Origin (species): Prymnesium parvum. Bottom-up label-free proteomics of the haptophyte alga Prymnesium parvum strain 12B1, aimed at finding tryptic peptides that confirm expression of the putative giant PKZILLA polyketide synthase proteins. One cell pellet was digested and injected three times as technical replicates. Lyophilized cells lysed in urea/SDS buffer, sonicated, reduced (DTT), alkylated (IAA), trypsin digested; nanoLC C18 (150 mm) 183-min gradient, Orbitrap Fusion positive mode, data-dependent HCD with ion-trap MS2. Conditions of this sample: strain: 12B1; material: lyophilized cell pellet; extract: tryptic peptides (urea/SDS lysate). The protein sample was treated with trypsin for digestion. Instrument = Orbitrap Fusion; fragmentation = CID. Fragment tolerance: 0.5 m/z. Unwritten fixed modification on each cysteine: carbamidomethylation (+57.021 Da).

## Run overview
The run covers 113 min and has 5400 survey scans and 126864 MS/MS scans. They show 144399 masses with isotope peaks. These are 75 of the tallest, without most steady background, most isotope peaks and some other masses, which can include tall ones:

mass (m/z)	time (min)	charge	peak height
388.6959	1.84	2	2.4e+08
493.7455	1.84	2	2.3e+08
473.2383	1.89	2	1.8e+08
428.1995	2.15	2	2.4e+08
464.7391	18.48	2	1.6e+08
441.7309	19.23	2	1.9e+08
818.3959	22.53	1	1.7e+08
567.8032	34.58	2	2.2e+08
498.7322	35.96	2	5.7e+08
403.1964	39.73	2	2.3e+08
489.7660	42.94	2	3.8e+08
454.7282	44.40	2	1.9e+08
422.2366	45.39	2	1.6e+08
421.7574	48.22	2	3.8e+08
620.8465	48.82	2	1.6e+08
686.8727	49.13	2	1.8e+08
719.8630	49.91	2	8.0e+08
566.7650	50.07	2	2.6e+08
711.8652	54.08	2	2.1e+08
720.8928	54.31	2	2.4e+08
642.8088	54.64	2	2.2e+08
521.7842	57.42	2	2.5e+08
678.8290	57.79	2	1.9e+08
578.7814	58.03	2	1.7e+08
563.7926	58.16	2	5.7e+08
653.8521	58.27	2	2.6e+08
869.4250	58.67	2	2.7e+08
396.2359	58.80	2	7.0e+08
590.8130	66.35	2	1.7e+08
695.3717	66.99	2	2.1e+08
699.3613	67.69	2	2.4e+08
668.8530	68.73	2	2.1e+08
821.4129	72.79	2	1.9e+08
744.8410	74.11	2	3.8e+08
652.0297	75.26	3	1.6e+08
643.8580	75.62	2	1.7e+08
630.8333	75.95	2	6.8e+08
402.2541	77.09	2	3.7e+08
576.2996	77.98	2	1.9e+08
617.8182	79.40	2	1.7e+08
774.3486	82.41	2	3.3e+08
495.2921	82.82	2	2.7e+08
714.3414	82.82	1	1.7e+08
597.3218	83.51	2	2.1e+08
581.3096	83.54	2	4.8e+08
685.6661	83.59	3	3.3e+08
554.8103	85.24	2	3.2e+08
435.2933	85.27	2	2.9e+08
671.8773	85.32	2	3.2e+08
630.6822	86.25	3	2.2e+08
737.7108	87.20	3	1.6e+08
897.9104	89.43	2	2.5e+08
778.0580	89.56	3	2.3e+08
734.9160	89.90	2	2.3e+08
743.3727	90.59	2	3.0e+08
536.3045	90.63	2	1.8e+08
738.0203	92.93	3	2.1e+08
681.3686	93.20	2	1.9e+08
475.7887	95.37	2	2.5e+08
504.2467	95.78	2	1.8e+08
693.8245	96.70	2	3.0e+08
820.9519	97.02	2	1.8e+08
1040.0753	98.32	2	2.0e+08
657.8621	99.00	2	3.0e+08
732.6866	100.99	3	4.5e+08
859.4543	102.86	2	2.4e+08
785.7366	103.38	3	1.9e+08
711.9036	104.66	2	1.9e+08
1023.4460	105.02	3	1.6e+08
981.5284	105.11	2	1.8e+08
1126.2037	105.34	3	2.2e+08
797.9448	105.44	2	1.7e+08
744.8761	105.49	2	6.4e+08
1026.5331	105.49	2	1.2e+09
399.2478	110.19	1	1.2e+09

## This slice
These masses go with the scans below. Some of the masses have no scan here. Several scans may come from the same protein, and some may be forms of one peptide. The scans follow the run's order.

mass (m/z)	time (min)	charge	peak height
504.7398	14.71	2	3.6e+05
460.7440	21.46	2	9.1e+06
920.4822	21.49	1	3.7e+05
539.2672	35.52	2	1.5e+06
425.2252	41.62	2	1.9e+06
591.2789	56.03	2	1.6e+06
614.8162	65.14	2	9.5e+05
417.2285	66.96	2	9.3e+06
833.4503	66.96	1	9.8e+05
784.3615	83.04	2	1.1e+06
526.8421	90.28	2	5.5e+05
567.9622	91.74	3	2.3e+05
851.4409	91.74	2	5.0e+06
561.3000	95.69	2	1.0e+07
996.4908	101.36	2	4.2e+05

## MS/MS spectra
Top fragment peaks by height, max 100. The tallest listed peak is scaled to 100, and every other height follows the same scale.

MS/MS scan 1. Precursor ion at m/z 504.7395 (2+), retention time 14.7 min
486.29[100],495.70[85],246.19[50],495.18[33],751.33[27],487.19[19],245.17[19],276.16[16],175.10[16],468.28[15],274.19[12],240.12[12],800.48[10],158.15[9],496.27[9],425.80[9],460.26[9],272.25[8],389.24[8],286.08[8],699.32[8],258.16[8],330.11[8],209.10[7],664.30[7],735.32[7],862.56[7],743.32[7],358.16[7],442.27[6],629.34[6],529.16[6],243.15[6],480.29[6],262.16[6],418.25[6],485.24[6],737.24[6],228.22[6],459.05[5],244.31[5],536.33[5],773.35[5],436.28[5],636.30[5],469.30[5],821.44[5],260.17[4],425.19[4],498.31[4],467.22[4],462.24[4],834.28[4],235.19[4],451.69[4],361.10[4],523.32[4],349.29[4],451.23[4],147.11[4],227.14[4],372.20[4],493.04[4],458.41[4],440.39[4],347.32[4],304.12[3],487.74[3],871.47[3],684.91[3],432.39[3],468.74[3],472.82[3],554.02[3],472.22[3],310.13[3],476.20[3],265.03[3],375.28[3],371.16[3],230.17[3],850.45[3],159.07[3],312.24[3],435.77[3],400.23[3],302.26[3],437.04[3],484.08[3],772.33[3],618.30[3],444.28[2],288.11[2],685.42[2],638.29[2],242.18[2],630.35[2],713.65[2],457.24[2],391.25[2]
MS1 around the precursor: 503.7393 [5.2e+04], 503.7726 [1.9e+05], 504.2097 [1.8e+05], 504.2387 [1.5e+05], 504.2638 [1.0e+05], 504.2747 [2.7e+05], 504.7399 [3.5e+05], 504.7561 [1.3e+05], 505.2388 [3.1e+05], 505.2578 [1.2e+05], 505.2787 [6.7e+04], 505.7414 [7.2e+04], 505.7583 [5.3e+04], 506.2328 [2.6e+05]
Proposed sequence: GTVSQM[Oxidation]DVR 0.99
Protein: pyruvate dehydrogenase (acetyl-transferring) (AB1Y20_009857, A0AB34K396)
Matched peaks: 158.15 [y1-17], 175.10 [y1], 230.17 [a3], 240.12 [b3-18], 258.16 [b3], 274.19 [y2], 371.16 [y3-18], 372.20 [y3-17], 389.24 [y3], 425.80 [y7^2], 495.70 [parent-18^2], 536.33 [y4], 664.30 [y5], 735.32 [b7], 751.33 [y6], 834.28 [b8], 850.45 [y7]

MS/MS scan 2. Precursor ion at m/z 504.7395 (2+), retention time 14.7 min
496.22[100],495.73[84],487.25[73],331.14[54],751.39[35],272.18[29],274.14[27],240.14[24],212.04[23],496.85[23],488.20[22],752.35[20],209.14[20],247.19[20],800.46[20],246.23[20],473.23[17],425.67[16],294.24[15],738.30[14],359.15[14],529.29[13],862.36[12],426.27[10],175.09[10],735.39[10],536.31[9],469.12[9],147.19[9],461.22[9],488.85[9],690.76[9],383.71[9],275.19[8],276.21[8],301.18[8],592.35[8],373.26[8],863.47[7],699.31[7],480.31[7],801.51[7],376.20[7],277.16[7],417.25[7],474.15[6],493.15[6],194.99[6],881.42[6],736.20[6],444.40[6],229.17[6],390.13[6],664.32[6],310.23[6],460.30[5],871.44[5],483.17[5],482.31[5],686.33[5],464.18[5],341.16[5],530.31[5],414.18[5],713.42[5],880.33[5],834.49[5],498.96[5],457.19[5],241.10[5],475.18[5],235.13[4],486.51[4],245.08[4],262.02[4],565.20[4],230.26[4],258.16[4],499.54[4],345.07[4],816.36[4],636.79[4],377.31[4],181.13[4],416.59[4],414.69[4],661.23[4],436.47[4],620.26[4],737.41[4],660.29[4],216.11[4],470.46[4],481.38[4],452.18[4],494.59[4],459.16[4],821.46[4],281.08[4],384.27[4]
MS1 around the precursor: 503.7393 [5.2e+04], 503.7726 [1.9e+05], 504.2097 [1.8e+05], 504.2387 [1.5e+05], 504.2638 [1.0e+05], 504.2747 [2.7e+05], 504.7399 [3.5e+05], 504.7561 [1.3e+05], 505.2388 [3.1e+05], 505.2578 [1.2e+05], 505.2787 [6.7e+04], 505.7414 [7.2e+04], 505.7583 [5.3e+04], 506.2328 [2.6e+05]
The same precursor as scan 1 and at about the same time. Recurring here: that scan's b7, b8, y1, y2, y4, y5, y6 and y7^2.
Proposed sequence: GTVSQM[Oxidation]DVR 0.99
Protein: pyruvate dehydrogenase (acetyl-transferring) (AB1Y20_009857, A0AB34K396)
Matched peaks: 175.09 [y1], 240.14 [b3-18], 258.16 [b3], 274.14 [y2], 345.07 [b4], 425.67 [y7^2], 473.23 [b5], 474.15 [b5 13C], 495.73 [parent-18^2], 536.31 [y4], 620.26 [b6], 664.32 [y5], 735.39 [b7], 751.39 [y6], 752.35 [y6 13C], 816.36 [b8-18], 834.49 [b8]

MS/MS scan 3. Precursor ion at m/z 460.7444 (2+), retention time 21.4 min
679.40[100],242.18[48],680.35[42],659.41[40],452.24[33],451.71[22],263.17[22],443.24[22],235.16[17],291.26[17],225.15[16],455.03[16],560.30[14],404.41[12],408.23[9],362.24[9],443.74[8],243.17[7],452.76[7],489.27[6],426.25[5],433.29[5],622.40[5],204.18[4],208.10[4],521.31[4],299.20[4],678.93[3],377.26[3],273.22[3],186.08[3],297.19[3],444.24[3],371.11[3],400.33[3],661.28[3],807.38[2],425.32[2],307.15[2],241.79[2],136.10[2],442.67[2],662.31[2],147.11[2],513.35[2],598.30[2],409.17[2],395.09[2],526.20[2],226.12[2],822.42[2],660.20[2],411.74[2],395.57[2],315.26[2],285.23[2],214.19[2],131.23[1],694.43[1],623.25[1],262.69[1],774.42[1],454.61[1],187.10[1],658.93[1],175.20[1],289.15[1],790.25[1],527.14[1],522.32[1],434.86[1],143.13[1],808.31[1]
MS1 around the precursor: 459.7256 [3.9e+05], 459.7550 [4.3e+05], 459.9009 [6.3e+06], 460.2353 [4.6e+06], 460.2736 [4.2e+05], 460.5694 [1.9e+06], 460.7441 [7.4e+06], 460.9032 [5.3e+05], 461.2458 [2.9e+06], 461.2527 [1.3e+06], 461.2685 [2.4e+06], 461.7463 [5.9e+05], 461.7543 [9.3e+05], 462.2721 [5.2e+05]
Proposed sequence: LQGTITCK 0.99
Protein: Glycerol-3-phosphate dehydrogenase [NAD(+)] (AB1Y20_003030, A0AB34J9N5)
Matched peaks: 225.15 [b2-17], 242.18 [b2], 299.20 [b3], 307.15 [y2], 400.33 [b4], 404.41 [y7^2], 408.23 [y3], 409.17 [y3 13C], 451.71 [parent-18^2], 521.31 [y4], 522.32 [y4 13C], 622.40 [y5], 623.25 [y5 13C], 661.28 [y6-18], 679.40 [y6], 680.35 [y6 13C], 807.38 [y7], 808.31 [y7 13C]

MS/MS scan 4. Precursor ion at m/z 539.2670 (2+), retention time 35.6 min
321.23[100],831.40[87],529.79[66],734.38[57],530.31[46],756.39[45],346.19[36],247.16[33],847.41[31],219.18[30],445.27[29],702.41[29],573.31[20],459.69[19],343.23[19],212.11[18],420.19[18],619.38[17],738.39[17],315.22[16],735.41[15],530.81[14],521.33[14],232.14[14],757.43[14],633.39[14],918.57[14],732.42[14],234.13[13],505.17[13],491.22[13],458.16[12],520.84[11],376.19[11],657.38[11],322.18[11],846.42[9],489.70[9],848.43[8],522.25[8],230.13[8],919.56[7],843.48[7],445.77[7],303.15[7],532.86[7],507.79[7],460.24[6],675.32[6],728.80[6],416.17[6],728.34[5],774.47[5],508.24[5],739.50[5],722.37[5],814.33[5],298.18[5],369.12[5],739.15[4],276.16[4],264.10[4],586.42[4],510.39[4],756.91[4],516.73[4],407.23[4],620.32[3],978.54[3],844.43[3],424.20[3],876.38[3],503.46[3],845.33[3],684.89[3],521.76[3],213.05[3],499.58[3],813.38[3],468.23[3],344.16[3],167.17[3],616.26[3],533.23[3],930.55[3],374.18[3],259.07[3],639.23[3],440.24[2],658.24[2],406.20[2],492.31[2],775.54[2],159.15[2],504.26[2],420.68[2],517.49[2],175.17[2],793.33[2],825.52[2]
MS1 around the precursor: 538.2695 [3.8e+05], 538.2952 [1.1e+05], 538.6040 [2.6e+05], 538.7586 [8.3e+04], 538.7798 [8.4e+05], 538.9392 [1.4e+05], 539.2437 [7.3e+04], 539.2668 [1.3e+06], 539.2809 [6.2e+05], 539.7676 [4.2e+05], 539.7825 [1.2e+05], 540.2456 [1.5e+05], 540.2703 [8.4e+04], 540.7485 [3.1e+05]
Proposed sequence: VFEEQVNGR 0.99
Protein: Glycerol-3-phosphate dehydrogenase [NAD(+)] (AB1Y20_003030, A0AB34J9N5)
Matched peaks: 175.17 [y1], 219.18 [a2], 232.14 [y2], 247.16 [b2], 346.19 [y3], 376.19 [b3], 445.27 [y4], 489.70 [y8^2], 505.17 [b4], 529.79 [parent-18^2], 573.31 [y5], 616.26 [b5-17], 633.39 [b5], 702.41 [y6], 732.42 [b6], 813.38 [y7-18], 814.33 [y7-17], 831.40 [y7], 846.42 [b7], 978.54 [y8]

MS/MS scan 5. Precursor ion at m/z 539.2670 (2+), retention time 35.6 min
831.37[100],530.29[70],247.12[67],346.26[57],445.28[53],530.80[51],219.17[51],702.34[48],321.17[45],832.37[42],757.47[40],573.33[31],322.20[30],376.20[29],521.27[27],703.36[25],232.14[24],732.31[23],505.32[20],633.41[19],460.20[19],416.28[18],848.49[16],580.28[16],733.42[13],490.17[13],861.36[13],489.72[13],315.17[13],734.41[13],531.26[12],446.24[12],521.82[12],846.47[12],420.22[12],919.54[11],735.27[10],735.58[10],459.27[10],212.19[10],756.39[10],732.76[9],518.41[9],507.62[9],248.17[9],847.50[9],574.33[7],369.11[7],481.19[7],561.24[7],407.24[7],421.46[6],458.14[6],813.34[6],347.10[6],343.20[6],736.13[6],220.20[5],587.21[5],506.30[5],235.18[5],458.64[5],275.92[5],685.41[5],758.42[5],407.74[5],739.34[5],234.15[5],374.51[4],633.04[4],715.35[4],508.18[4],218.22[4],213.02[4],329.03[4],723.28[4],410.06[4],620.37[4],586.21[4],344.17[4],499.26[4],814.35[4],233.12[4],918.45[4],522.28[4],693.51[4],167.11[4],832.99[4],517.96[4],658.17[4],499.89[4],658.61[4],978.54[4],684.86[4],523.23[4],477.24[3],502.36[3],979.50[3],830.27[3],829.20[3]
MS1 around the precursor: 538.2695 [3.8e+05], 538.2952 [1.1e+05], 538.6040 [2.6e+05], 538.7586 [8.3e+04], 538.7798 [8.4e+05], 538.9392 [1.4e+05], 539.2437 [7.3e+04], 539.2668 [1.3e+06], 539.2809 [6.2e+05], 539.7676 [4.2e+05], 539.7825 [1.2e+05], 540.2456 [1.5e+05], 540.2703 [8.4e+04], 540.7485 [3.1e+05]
Same precursor as scan 4 and at about the same time. Recurring here: scan 4's y2, y3, y4, y5, y6, y7, y8 and y8^2.
Proposed sequence: VFEEQVNGR 0.99
Protein: Glycerol-3-phosphate dehydrogenase [NAD(+)] (AB1Y20_003030, A0AB34J9N5)
Matched peaks: 219.17 [a2], 232.14 [y2], 247.12 [b2], 346.26 [y3], 376.20 [b3], 416.28 [y7^2], 445.28 [y4], 446.24 [y4 13C], 477.24 [a4], 489.72 [y8^2], 505.32 [b4], 506.30 [b4 13C], 530.29 [parent-18^2], 573.33 [y5], 574.33 [y5 13C], 633.41 [b5], 685.41 [y6-17], 702.34 [y6], 703.36 [y6 13C], 715.35 [b6-17], 732.31 [b6], 813.34 [y7-18], 831.37 [y7], 832.37 [y7 13C], 846.47 [b7], 978.54 [y8]

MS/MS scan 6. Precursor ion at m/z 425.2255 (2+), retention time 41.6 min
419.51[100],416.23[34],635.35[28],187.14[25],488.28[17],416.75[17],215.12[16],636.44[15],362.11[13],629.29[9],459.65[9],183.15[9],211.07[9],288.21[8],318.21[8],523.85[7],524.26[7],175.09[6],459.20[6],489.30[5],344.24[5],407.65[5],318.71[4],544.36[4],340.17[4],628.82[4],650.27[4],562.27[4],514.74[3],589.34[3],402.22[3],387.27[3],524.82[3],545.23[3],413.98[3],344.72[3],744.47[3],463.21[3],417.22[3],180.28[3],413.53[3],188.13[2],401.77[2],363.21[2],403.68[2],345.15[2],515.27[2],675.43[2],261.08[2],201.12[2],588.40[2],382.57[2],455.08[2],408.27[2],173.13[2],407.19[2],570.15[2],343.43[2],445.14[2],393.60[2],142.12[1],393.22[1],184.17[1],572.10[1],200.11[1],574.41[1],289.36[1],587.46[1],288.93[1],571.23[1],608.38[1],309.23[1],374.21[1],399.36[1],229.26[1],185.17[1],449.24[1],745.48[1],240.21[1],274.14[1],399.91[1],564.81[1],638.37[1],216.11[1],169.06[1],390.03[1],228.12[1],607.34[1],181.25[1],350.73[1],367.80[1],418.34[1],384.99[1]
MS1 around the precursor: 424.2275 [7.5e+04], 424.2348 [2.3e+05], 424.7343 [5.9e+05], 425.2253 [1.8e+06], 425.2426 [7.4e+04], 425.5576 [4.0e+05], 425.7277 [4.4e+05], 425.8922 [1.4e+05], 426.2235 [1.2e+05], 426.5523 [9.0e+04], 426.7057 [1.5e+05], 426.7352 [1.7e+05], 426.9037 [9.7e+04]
Proposed sequence: DVM[Oxidation]TVLR 0.99
Protein: Glycerol-3-phosphate dehydrogenase [NAD(+)] (AB1Y20_003030, A0AB34J9N5)
Matched peaks: 175.09 [y1], 187.14 [a2], 215.12 [b2], 288.21 [y2], 318.21 [y5^2], 362.11 [b3], 363.21 [b3 13C], 387.27 [y3], 416.23 [parent-18^2], 463.21 [b4], 488.28 [y4], 489.30 [y4 13C], 562.27 [b5], 635.35 [y5], 636.44 [y5 13C], 675.43 [b6]

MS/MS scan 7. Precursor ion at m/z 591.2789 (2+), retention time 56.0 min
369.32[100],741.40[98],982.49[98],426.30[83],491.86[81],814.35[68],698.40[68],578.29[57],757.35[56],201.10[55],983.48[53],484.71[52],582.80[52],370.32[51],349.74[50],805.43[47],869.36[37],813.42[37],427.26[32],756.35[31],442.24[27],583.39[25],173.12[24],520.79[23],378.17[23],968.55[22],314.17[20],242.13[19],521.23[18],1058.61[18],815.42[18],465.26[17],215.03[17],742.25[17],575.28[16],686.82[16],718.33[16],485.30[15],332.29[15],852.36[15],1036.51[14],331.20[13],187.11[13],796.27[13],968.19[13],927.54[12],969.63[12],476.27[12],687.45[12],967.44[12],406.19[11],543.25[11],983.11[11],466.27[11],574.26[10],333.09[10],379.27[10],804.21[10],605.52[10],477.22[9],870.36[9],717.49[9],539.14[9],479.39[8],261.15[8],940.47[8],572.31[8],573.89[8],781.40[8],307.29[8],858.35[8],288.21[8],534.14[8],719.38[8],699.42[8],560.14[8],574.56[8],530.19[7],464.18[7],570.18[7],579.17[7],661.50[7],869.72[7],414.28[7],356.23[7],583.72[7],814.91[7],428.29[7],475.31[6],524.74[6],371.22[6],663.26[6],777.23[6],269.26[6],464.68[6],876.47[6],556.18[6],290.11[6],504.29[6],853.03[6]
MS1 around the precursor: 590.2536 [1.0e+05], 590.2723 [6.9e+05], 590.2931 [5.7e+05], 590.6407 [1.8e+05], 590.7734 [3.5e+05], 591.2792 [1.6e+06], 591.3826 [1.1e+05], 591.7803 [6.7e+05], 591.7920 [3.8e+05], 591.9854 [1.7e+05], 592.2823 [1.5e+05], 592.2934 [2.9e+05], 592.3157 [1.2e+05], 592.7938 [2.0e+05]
Proposed sequence: DVYSGAYGPPR 0.99
Protein: pyruvate dehydrogenase (acetyl-transferring) (AB1Y20_009857, A0AB34K396)
Matched peaks: 187.11 [a2], 215.03 [b2], 369.32 [y3], 378.17 [b3], 426.30 [y4], 427.26 [y4 13C], 465.26 [b4], 504.29 [b5-18], 572.31 [y5-17], 575.28 [b6-18], 717.49 [y7], 756.35 [b7], 813.42 [b8], 967.44 [y9]

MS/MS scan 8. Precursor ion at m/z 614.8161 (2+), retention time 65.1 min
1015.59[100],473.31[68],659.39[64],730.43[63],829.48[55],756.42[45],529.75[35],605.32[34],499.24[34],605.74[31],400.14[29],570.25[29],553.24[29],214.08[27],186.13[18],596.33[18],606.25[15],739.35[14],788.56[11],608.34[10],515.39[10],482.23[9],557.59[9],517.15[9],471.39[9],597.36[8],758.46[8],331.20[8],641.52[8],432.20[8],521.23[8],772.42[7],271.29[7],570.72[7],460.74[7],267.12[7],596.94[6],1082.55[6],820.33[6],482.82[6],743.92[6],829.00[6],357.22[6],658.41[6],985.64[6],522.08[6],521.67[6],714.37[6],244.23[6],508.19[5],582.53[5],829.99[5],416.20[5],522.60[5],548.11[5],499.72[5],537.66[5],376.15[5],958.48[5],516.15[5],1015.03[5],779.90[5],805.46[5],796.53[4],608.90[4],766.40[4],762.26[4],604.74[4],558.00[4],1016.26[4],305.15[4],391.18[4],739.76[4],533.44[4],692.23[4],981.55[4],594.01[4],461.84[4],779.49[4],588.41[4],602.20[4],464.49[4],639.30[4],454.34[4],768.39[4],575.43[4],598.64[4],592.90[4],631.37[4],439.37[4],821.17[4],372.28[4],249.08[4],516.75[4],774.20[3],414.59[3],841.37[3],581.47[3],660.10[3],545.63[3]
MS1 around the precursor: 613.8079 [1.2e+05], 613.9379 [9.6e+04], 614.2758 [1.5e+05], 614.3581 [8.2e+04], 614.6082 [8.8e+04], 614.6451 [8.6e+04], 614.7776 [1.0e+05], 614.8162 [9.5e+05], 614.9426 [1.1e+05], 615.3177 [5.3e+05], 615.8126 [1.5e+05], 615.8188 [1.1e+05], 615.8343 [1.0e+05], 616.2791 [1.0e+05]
Proposed sequence: NVGEVAWPAGTK 0.99
Protein: PB1 domain-containing protein (AB1Y20_000513, A0AB34KAM6)
Matched peaks: 186.13 [a2], 214.08 [b2], 271.29 [b3], 305.15 [y3], 372.28 [a4], 376.15 [y4], 400.14 [b4], 473.31 [y5], 482.23 [b5-17], 499.24 [b5], 553.24 [b6-17], 570.25 [b6], 605.32 [parent-18^2], 659.39 [y6], 730.43 [y7], 739.35 [b7-17], 756.42 [b7], 829.48 [y8], 958.48 [y9], 981.55 [b10], 1015.59 [y10], 1082.55 [b11]

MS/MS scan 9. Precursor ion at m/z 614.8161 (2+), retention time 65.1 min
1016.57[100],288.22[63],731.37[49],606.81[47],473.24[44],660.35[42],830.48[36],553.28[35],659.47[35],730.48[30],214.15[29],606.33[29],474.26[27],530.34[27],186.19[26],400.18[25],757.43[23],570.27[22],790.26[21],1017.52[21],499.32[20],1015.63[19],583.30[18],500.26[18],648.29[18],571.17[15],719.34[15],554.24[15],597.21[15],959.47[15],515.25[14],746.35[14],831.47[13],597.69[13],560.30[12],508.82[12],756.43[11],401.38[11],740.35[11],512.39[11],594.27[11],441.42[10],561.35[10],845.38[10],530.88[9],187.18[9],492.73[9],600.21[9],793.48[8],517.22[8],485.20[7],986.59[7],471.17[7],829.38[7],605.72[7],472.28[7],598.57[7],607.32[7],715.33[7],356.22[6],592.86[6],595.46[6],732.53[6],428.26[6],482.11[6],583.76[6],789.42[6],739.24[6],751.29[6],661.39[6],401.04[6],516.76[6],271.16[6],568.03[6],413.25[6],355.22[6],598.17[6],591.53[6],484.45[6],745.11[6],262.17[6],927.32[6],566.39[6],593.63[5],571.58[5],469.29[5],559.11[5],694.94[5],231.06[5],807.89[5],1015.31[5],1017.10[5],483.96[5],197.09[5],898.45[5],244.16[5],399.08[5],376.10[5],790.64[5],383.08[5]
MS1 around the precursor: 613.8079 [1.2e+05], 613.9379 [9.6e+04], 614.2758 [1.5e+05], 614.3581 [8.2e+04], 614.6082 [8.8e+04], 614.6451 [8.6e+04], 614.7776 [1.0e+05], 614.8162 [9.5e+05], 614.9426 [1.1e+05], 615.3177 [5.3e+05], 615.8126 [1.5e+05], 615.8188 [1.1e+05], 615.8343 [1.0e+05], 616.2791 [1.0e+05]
Same precursor as scan 8 and at about the same time. Shared peaks include that scan's b5, b6, b7, y5, y6, y7, y8 and y10.
Proposed sequence: NVGEVAWPAGTK 0.99
Protein: PB1 domain-containing protein (AB1Y20_000513, A0AB34KAM6)
Matched peaks: 186.19 [a2], 197.09 [b2-17], 214.15 [b2], 271.16 [b3], 288.22 [y3-17], 383.08 [b4-17], 400.18 [b4], 401.04 [b4 13C], 473.24 [y5], 499.32 [b5], 553.28 [b6-17], 554.24 [b6-17 13C], 570.27 [b6], 659.47 [y6], 730.48 [y7], 756.43 [b7], 829.38 [y8], 1015.63 [y10]

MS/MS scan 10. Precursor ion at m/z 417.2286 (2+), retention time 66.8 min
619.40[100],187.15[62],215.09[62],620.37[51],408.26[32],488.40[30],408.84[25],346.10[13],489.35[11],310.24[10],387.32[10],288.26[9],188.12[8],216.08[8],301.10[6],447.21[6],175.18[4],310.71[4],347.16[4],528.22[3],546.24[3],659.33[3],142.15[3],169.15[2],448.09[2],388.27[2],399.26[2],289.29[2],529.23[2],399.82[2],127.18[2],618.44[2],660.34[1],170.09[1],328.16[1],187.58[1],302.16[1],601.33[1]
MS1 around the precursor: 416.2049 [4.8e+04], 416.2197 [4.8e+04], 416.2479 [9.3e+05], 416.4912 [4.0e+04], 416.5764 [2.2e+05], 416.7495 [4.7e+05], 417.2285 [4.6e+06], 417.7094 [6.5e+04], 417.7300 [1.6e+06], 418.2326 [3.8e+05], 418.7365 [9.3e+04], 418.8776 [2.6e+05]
Compared with scan 6, the neutral mass is about 15.99 Da lighter. Recurring here: scan 6's b2, y1, y2, y3 and y4. Shifted by that mass: scan 6's b3 to 346.10, b4 to 447.21, b5 to 546.24, b6 to 659.33, y5 to 619.40.
Proposed sequence: DVMTVLR 0.99
Protein: Glycerol-3-phosphate dehydrogenase [NAD(+)] (AB1Y20_003030, A0AB34J9N5)
Matched peaks: 175.18 [y1], 187.15 [a2], 215.09 [b2], 288.26 [y2], 310.24 [y5^2], 328.16 [b3-18], 346.10 [b3], 387.32 [y3], 388.27 [y3 13C], 408.26 [parent-18^2], 447.21 [b4], 448.09 [b4 13C], 488.40 [y4], 489.35 [y4 13C], 528.22 [b5-18], 546.24 [b5], 601.33 [y5-18], 619.40 [y5], 620.37 [y5 13C], 659.33 [b6], 660.34 [b6 13C]

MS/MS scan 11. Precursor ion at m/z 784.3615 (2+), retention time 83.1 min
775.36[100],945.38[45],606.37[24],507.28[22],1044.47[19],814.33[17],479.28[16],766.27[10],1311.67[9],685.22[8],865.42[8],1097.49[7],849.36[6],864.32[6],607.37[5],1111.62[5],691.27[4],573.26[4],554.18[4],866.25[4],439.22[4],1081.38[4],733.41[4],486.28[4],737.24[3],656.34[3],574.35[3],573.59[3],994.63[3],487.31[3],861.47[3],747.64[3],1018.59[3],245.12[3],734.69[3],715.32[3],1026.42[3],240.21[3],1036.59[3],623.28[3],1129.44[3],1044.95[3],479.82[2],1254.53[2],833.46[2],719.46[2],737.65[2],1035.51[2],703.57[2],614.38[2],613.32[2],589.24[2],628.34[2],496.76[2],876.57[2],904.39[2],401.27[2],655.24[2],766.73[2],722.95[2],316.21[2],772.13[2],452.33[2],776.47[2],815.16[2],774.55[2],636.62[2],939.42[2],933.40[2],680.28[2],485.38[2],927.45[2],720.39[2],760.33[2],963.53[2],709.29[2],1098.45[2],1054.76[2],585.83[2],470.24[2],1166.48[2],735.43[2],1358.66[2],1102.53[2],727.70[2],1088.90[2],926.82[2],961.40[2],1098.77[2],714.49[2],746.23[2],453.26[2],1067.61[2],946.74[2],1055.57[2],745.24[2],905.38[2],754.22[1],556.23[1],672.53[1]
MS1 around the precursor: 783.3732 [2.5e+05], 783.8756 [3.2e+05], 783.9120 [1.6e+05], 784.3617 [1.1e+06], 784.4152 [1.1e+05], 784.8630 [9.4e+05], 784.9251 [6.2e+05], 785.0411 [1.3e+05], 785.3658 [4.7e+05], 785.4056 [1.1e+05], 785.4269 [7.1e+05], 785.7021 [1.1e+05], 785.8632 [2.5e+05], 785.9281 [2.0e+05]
Proposed sequence: QQGPIVMEMDTYR 0.99
Protein: pyruvate dehydrogenase (acetyl-transferring) (AB1Y20_009857, A0AB34K396)
Matched peaks: 240.21 [b2-17], 439.22 [y3], 507.28 [b5-17], 554.18 [y4], 606.37 [b6-17], 607.37 [b6-17 13C], 623.28 [b6], 656.34 [y11^2], 685.22 [y5], 775.36 [parent-18^2], 814.33 [y6], 815.16 [y6 13C], 865.42 [b8-18], 866.25 [b8-18 13C], 945.38 [y7], 1026.42 [y8-18], 1044.47 [y8], 1129.44 [b10], 1254.53 [y10], 1311.67 [y11]

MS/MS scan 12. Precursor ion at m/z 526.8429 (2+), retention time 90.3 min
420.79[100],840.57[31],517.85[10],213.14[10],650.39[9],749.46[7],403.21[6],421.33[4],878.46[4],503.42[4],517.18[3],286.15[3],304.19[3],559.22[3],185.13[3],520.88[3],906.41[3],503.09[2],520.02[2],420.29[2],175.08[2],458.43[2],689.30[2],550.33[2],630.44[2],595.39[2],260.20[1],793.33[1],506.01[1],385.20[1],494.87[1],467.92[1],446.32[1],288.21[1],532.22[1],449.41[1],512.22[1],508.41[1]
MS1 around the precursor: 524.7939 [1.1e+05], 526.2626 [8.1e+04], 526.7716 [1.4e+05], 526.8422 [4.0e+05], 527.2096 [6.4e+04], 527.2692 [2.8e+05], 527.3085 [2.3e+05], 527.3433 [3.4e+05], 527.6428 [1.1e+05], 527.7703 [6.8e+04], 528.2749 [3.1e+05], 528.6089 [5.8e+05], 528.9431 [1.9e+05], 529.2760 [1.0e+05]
Proposed sequence: LVPLATGLLR 0.99
Protein: Vacuolar protein sorting-associated protein 54 (AB1Y20_014539, A0AB34IB05)
Matched peaks: 175.08 [y1], 185.13 [a2], 213.14 [b2], 420.79 [y8^2], 517.85 [parent-18^2], 559.22 [y5], 840.57 [y8], 878.46 [b9]

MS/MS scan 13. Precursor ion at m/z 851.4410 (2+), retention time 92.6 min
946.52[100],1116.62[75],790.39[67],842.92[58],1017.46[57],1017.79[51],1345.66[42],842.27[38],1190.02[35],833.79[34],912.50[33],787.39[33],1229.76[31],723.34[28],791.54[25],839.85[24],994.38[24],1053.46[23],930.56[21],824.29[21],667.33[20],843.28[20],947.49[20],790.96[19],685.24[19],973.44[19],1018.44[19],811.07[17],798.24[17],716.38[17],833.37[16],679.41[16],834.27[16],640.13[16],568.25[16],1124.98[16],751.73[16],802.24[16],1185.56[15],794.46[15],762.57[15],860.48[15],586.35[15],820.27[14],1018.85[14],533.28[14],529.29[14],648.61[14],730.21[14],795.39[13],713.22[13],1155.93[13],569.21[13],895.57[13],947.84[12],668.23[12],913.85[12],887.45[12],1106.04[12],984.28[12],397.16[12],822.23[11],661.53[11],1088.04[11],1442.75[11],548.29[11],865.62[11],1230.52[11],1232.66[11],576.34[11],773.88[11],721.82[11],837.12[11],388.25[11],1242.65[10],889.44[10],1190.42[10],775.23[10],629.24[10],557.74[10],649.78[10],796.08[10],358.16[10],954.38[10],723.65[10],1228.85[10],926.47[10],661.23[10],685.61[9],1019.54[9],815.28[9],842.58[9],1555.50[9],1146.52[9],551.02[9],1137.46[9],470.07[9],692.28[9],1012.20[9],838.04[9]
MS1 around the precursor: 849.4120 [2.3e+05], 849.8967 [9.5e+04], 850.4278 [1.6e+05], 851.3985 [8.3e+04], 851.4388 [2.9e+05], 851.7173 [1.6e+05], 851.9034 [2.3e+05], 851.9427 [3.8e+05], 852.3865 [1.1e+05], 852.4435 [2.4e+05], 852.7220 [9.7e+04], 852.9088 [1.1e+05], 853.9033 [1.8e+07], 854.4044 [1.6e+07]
Proposed sequence: VGSINDVAGVELCGALK 0.99
Protein: Glycerol-3-phosphate dehydrogenase [NAD(+)] (AB1Y20_003030, A0AB34J9N5)
Matched peaks: 388.25 [y4], 548.29 [y5], 568.25 [b6-18], 586.35 [b6], 661.23 [y6], 667.33 [b7-18], 685.24 [b7], 790.39 [y7], 842.92 [parent-18^2], 889.44 [y8], 912.50 [b10], 946.52 [y9], 947.49 [y9 13C], 1017.46 [y10], 1116.62 [y11], 1345.66 [y13], 1442.75 [b15]

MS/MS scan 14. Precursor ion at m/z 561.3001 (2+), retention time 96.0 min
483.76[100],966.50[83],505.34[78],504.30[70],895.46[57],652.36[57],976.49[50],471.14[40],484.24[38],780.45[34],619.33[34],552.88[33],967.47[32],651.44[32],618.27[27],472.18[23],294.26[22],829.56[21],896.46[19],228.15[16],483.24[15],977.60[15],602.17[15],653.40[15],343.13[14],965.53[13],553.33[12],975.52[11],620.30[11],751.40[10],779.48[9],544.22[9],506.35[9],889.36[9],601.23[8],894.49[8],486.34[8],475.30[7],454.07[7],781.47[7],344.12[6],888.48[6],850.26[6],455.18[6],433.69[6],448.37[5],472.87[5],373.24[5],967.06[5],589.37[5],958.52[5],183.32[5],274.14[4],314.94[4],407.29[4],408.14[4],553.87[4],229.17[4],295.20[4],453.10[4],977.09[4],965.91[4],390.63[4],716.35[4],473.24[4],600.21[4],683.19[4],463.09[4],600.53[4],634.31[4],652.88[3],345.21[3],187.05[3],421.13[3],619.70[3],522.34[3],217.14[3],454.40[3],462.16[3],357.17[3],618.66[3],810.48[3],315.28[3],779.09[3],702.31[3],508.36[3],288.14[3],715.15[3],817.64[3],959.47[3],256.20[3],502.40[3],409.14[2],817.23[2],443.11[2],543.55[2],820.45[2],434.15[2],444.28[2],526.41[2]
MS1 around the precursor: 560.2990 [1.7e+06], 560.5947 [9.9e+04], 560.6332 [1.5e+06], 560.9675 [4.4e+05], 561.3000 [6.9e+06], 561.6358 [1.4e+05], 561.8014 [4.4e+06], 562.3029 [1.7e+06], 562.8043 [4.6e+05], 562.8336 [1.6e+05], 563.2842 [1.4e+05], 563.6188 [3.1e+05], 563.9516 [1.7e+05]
Proposed sequence: GVADQFPLFK 0.99
Protein: Glycerol-3-phosphate dehydrogenase [NAD(+)] (AB1Y20_003030, A0AB34J9N5)
Matched peaks: 228.15 [b3], 294.26 [y2], 343.13 [b4], 407.29 [y3], 453.10 [b5-18], 471.14 [b5], 483.24 [y8^2], 486.34 [y4-18], 504.30 [y4], 600.21 [b6-18], 601.23 [b6-17], 618.27 [b6], 634.31 [y5-17], 651.44 [y5], 779.48 [y6], 810.48 [b8-18], 894.49 [y7], 958.52 [b9-17], 959.47 [b9-17 13C], 965.53 [y8], 975.52 [b9]

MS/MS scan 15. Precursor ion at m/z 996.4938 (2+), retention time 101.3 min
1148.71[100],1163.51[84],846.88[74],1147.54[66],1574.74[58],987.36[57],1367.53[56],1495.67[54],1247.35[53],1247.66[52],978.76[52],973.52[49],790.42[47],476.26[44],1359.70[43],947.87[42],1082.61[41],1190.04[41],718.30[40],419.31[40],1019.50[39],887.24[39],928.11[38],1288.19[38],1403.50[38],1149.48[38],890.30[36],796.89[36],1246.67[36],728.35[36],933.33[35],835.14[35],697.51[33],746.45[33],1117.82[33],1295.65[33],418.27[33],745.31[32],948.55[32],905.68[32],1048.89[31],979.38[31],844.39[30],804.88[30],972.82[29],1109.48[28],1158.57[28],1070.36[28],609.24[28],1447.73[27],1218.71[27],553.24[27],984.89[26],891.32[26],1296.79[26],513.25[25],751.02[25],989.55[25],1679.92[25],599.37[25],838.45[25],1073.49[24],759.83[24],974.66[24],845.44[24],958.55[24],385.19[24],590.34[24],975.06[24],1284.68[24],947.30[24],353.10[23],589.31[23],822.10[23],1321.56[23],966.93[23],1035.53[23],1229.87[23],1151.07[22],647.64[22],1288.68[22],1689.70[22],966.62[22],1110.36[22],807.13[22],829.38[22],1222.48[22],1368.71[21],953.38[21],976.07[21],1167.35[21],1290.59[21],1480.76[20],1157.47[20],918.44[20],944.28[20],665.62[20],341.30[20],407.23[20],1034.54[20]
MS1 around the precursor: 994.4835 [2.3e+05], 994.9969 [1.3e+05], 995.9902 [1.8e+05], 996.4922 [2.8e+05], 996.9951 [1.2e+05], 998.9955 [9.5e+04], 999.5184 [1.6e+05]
Proposed sequence: NVVALGAGFCDGLELGGNTK 0.90
Protein: Glycerol-3-phosphate dehydrogenase [NAD(+)] (AB1Y20_003030, A0AB34J9N5)
Matched peaks: 419.31 [y4], 476.26 [y5], 589.31 [y6], 718.30 [y7], 804.88 [y16^2], 829.38 [b9], 890.30 [y18^2], 987.36 [parent-18^2], 989.55 [b10], 1163.51 [y11], 1367.53 [y13], 1368.71 [y13 13C], 1403.50 [b14], 1495.67 [y15], 1679.92 [y17]

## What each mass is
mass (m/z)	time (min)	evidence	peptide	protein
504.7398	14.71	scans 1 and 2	GTVSQM[Oxidation]DVR	pyruvate dehydrogenase (acetyl-transferring) (A0AB34K396)
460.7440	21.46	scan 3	LQGTITCK	Glycerol-3-phosphate dehydrogenase [NAD(+)] (A0AB34J9N5)
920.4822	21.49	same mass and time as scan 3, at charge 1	LQGTITCK	Glycerol-3-phosphate dehydrogenase [NAD(+)] (A0AB34J9N5)
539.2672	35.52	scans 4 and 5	VFEEQVNGR	Glycerol-3-phosphate dehydrogenase [NAD(+)] (A0AB34J9N5)
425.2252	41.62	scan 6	DVM[Oxidation]TVLR	Glycerol-3-phosphate dehydrogenase [NAD(+)] (A0AB34J9N5)
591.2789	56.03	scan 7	DVYSGAYGPPR	pyruvate dehydrogenase (acetyl-transferring) (A0AB34K396)
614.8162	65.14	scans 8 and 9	NVGEVAWPAGTK	PB1 domain-containing protein (A0AB34KAM6)
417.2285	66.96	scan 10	DVMTVLR	Glycerol-3-phosphate dehydrogenase [NAD(+)] (A0AB34J9N5)
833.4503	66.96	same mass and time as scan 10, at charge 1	DVMTVLR	Glycerol-3-phosphate dehydrogenase [NAD(+)] (A0AB34J9N5)
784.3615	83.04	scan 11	QQGPIVMEMDTYR	pyruvate dehydrogenase (acetyl-transferring) (A0AB34K396)
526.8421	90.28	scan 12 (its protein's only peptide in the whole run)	LVPLATGLLR	Vacuolar protein sorting-associated protein 54 (A0AB34IB05) (rests on one peptide)
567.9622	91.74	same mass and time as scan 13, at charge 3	VGSINDVAGVELCGALK	Glycerol-3-phosphate dehydrogenase [NAD(+)] (A0AB34J9N5)
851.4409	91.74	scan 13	VGSINDVAGVELCGALK	Glycerol-3-phosphate dehydrogenase [NAD(+)] (A0AB34J9N5)
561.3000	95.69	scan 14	GVADQFPLFK	Glycerol-3-phosphate dehydrogenase [NAD(+)] (A0AB34J9N5)
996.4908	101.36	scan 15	NVVALGAGFCDGLELGGNTK	Glycerol-3-phosphate dehydrogenase [NAD(+)] (A0AB34J9N5)

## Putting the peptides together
- Scans 1, 2, 7 and 11: 3 peptides of pyruvate dehydrogenase (acetyl-transferring) (AB1Y20_009857, A0AB34K396). These scans cover residues 47-55, 316-328 and 417-427 of its 431 residues.
- Scans 3, 4, 5, 6, 10, 13, 14 and 15: 6 peptides of Glycerol-3-phosphate dehydrogenase [NAD(+)] (AB1Y20_003030, A0AB34J9N5). These scans cover residues 64-72, 212-248, 320-334 and 337-346 of its 364 residues.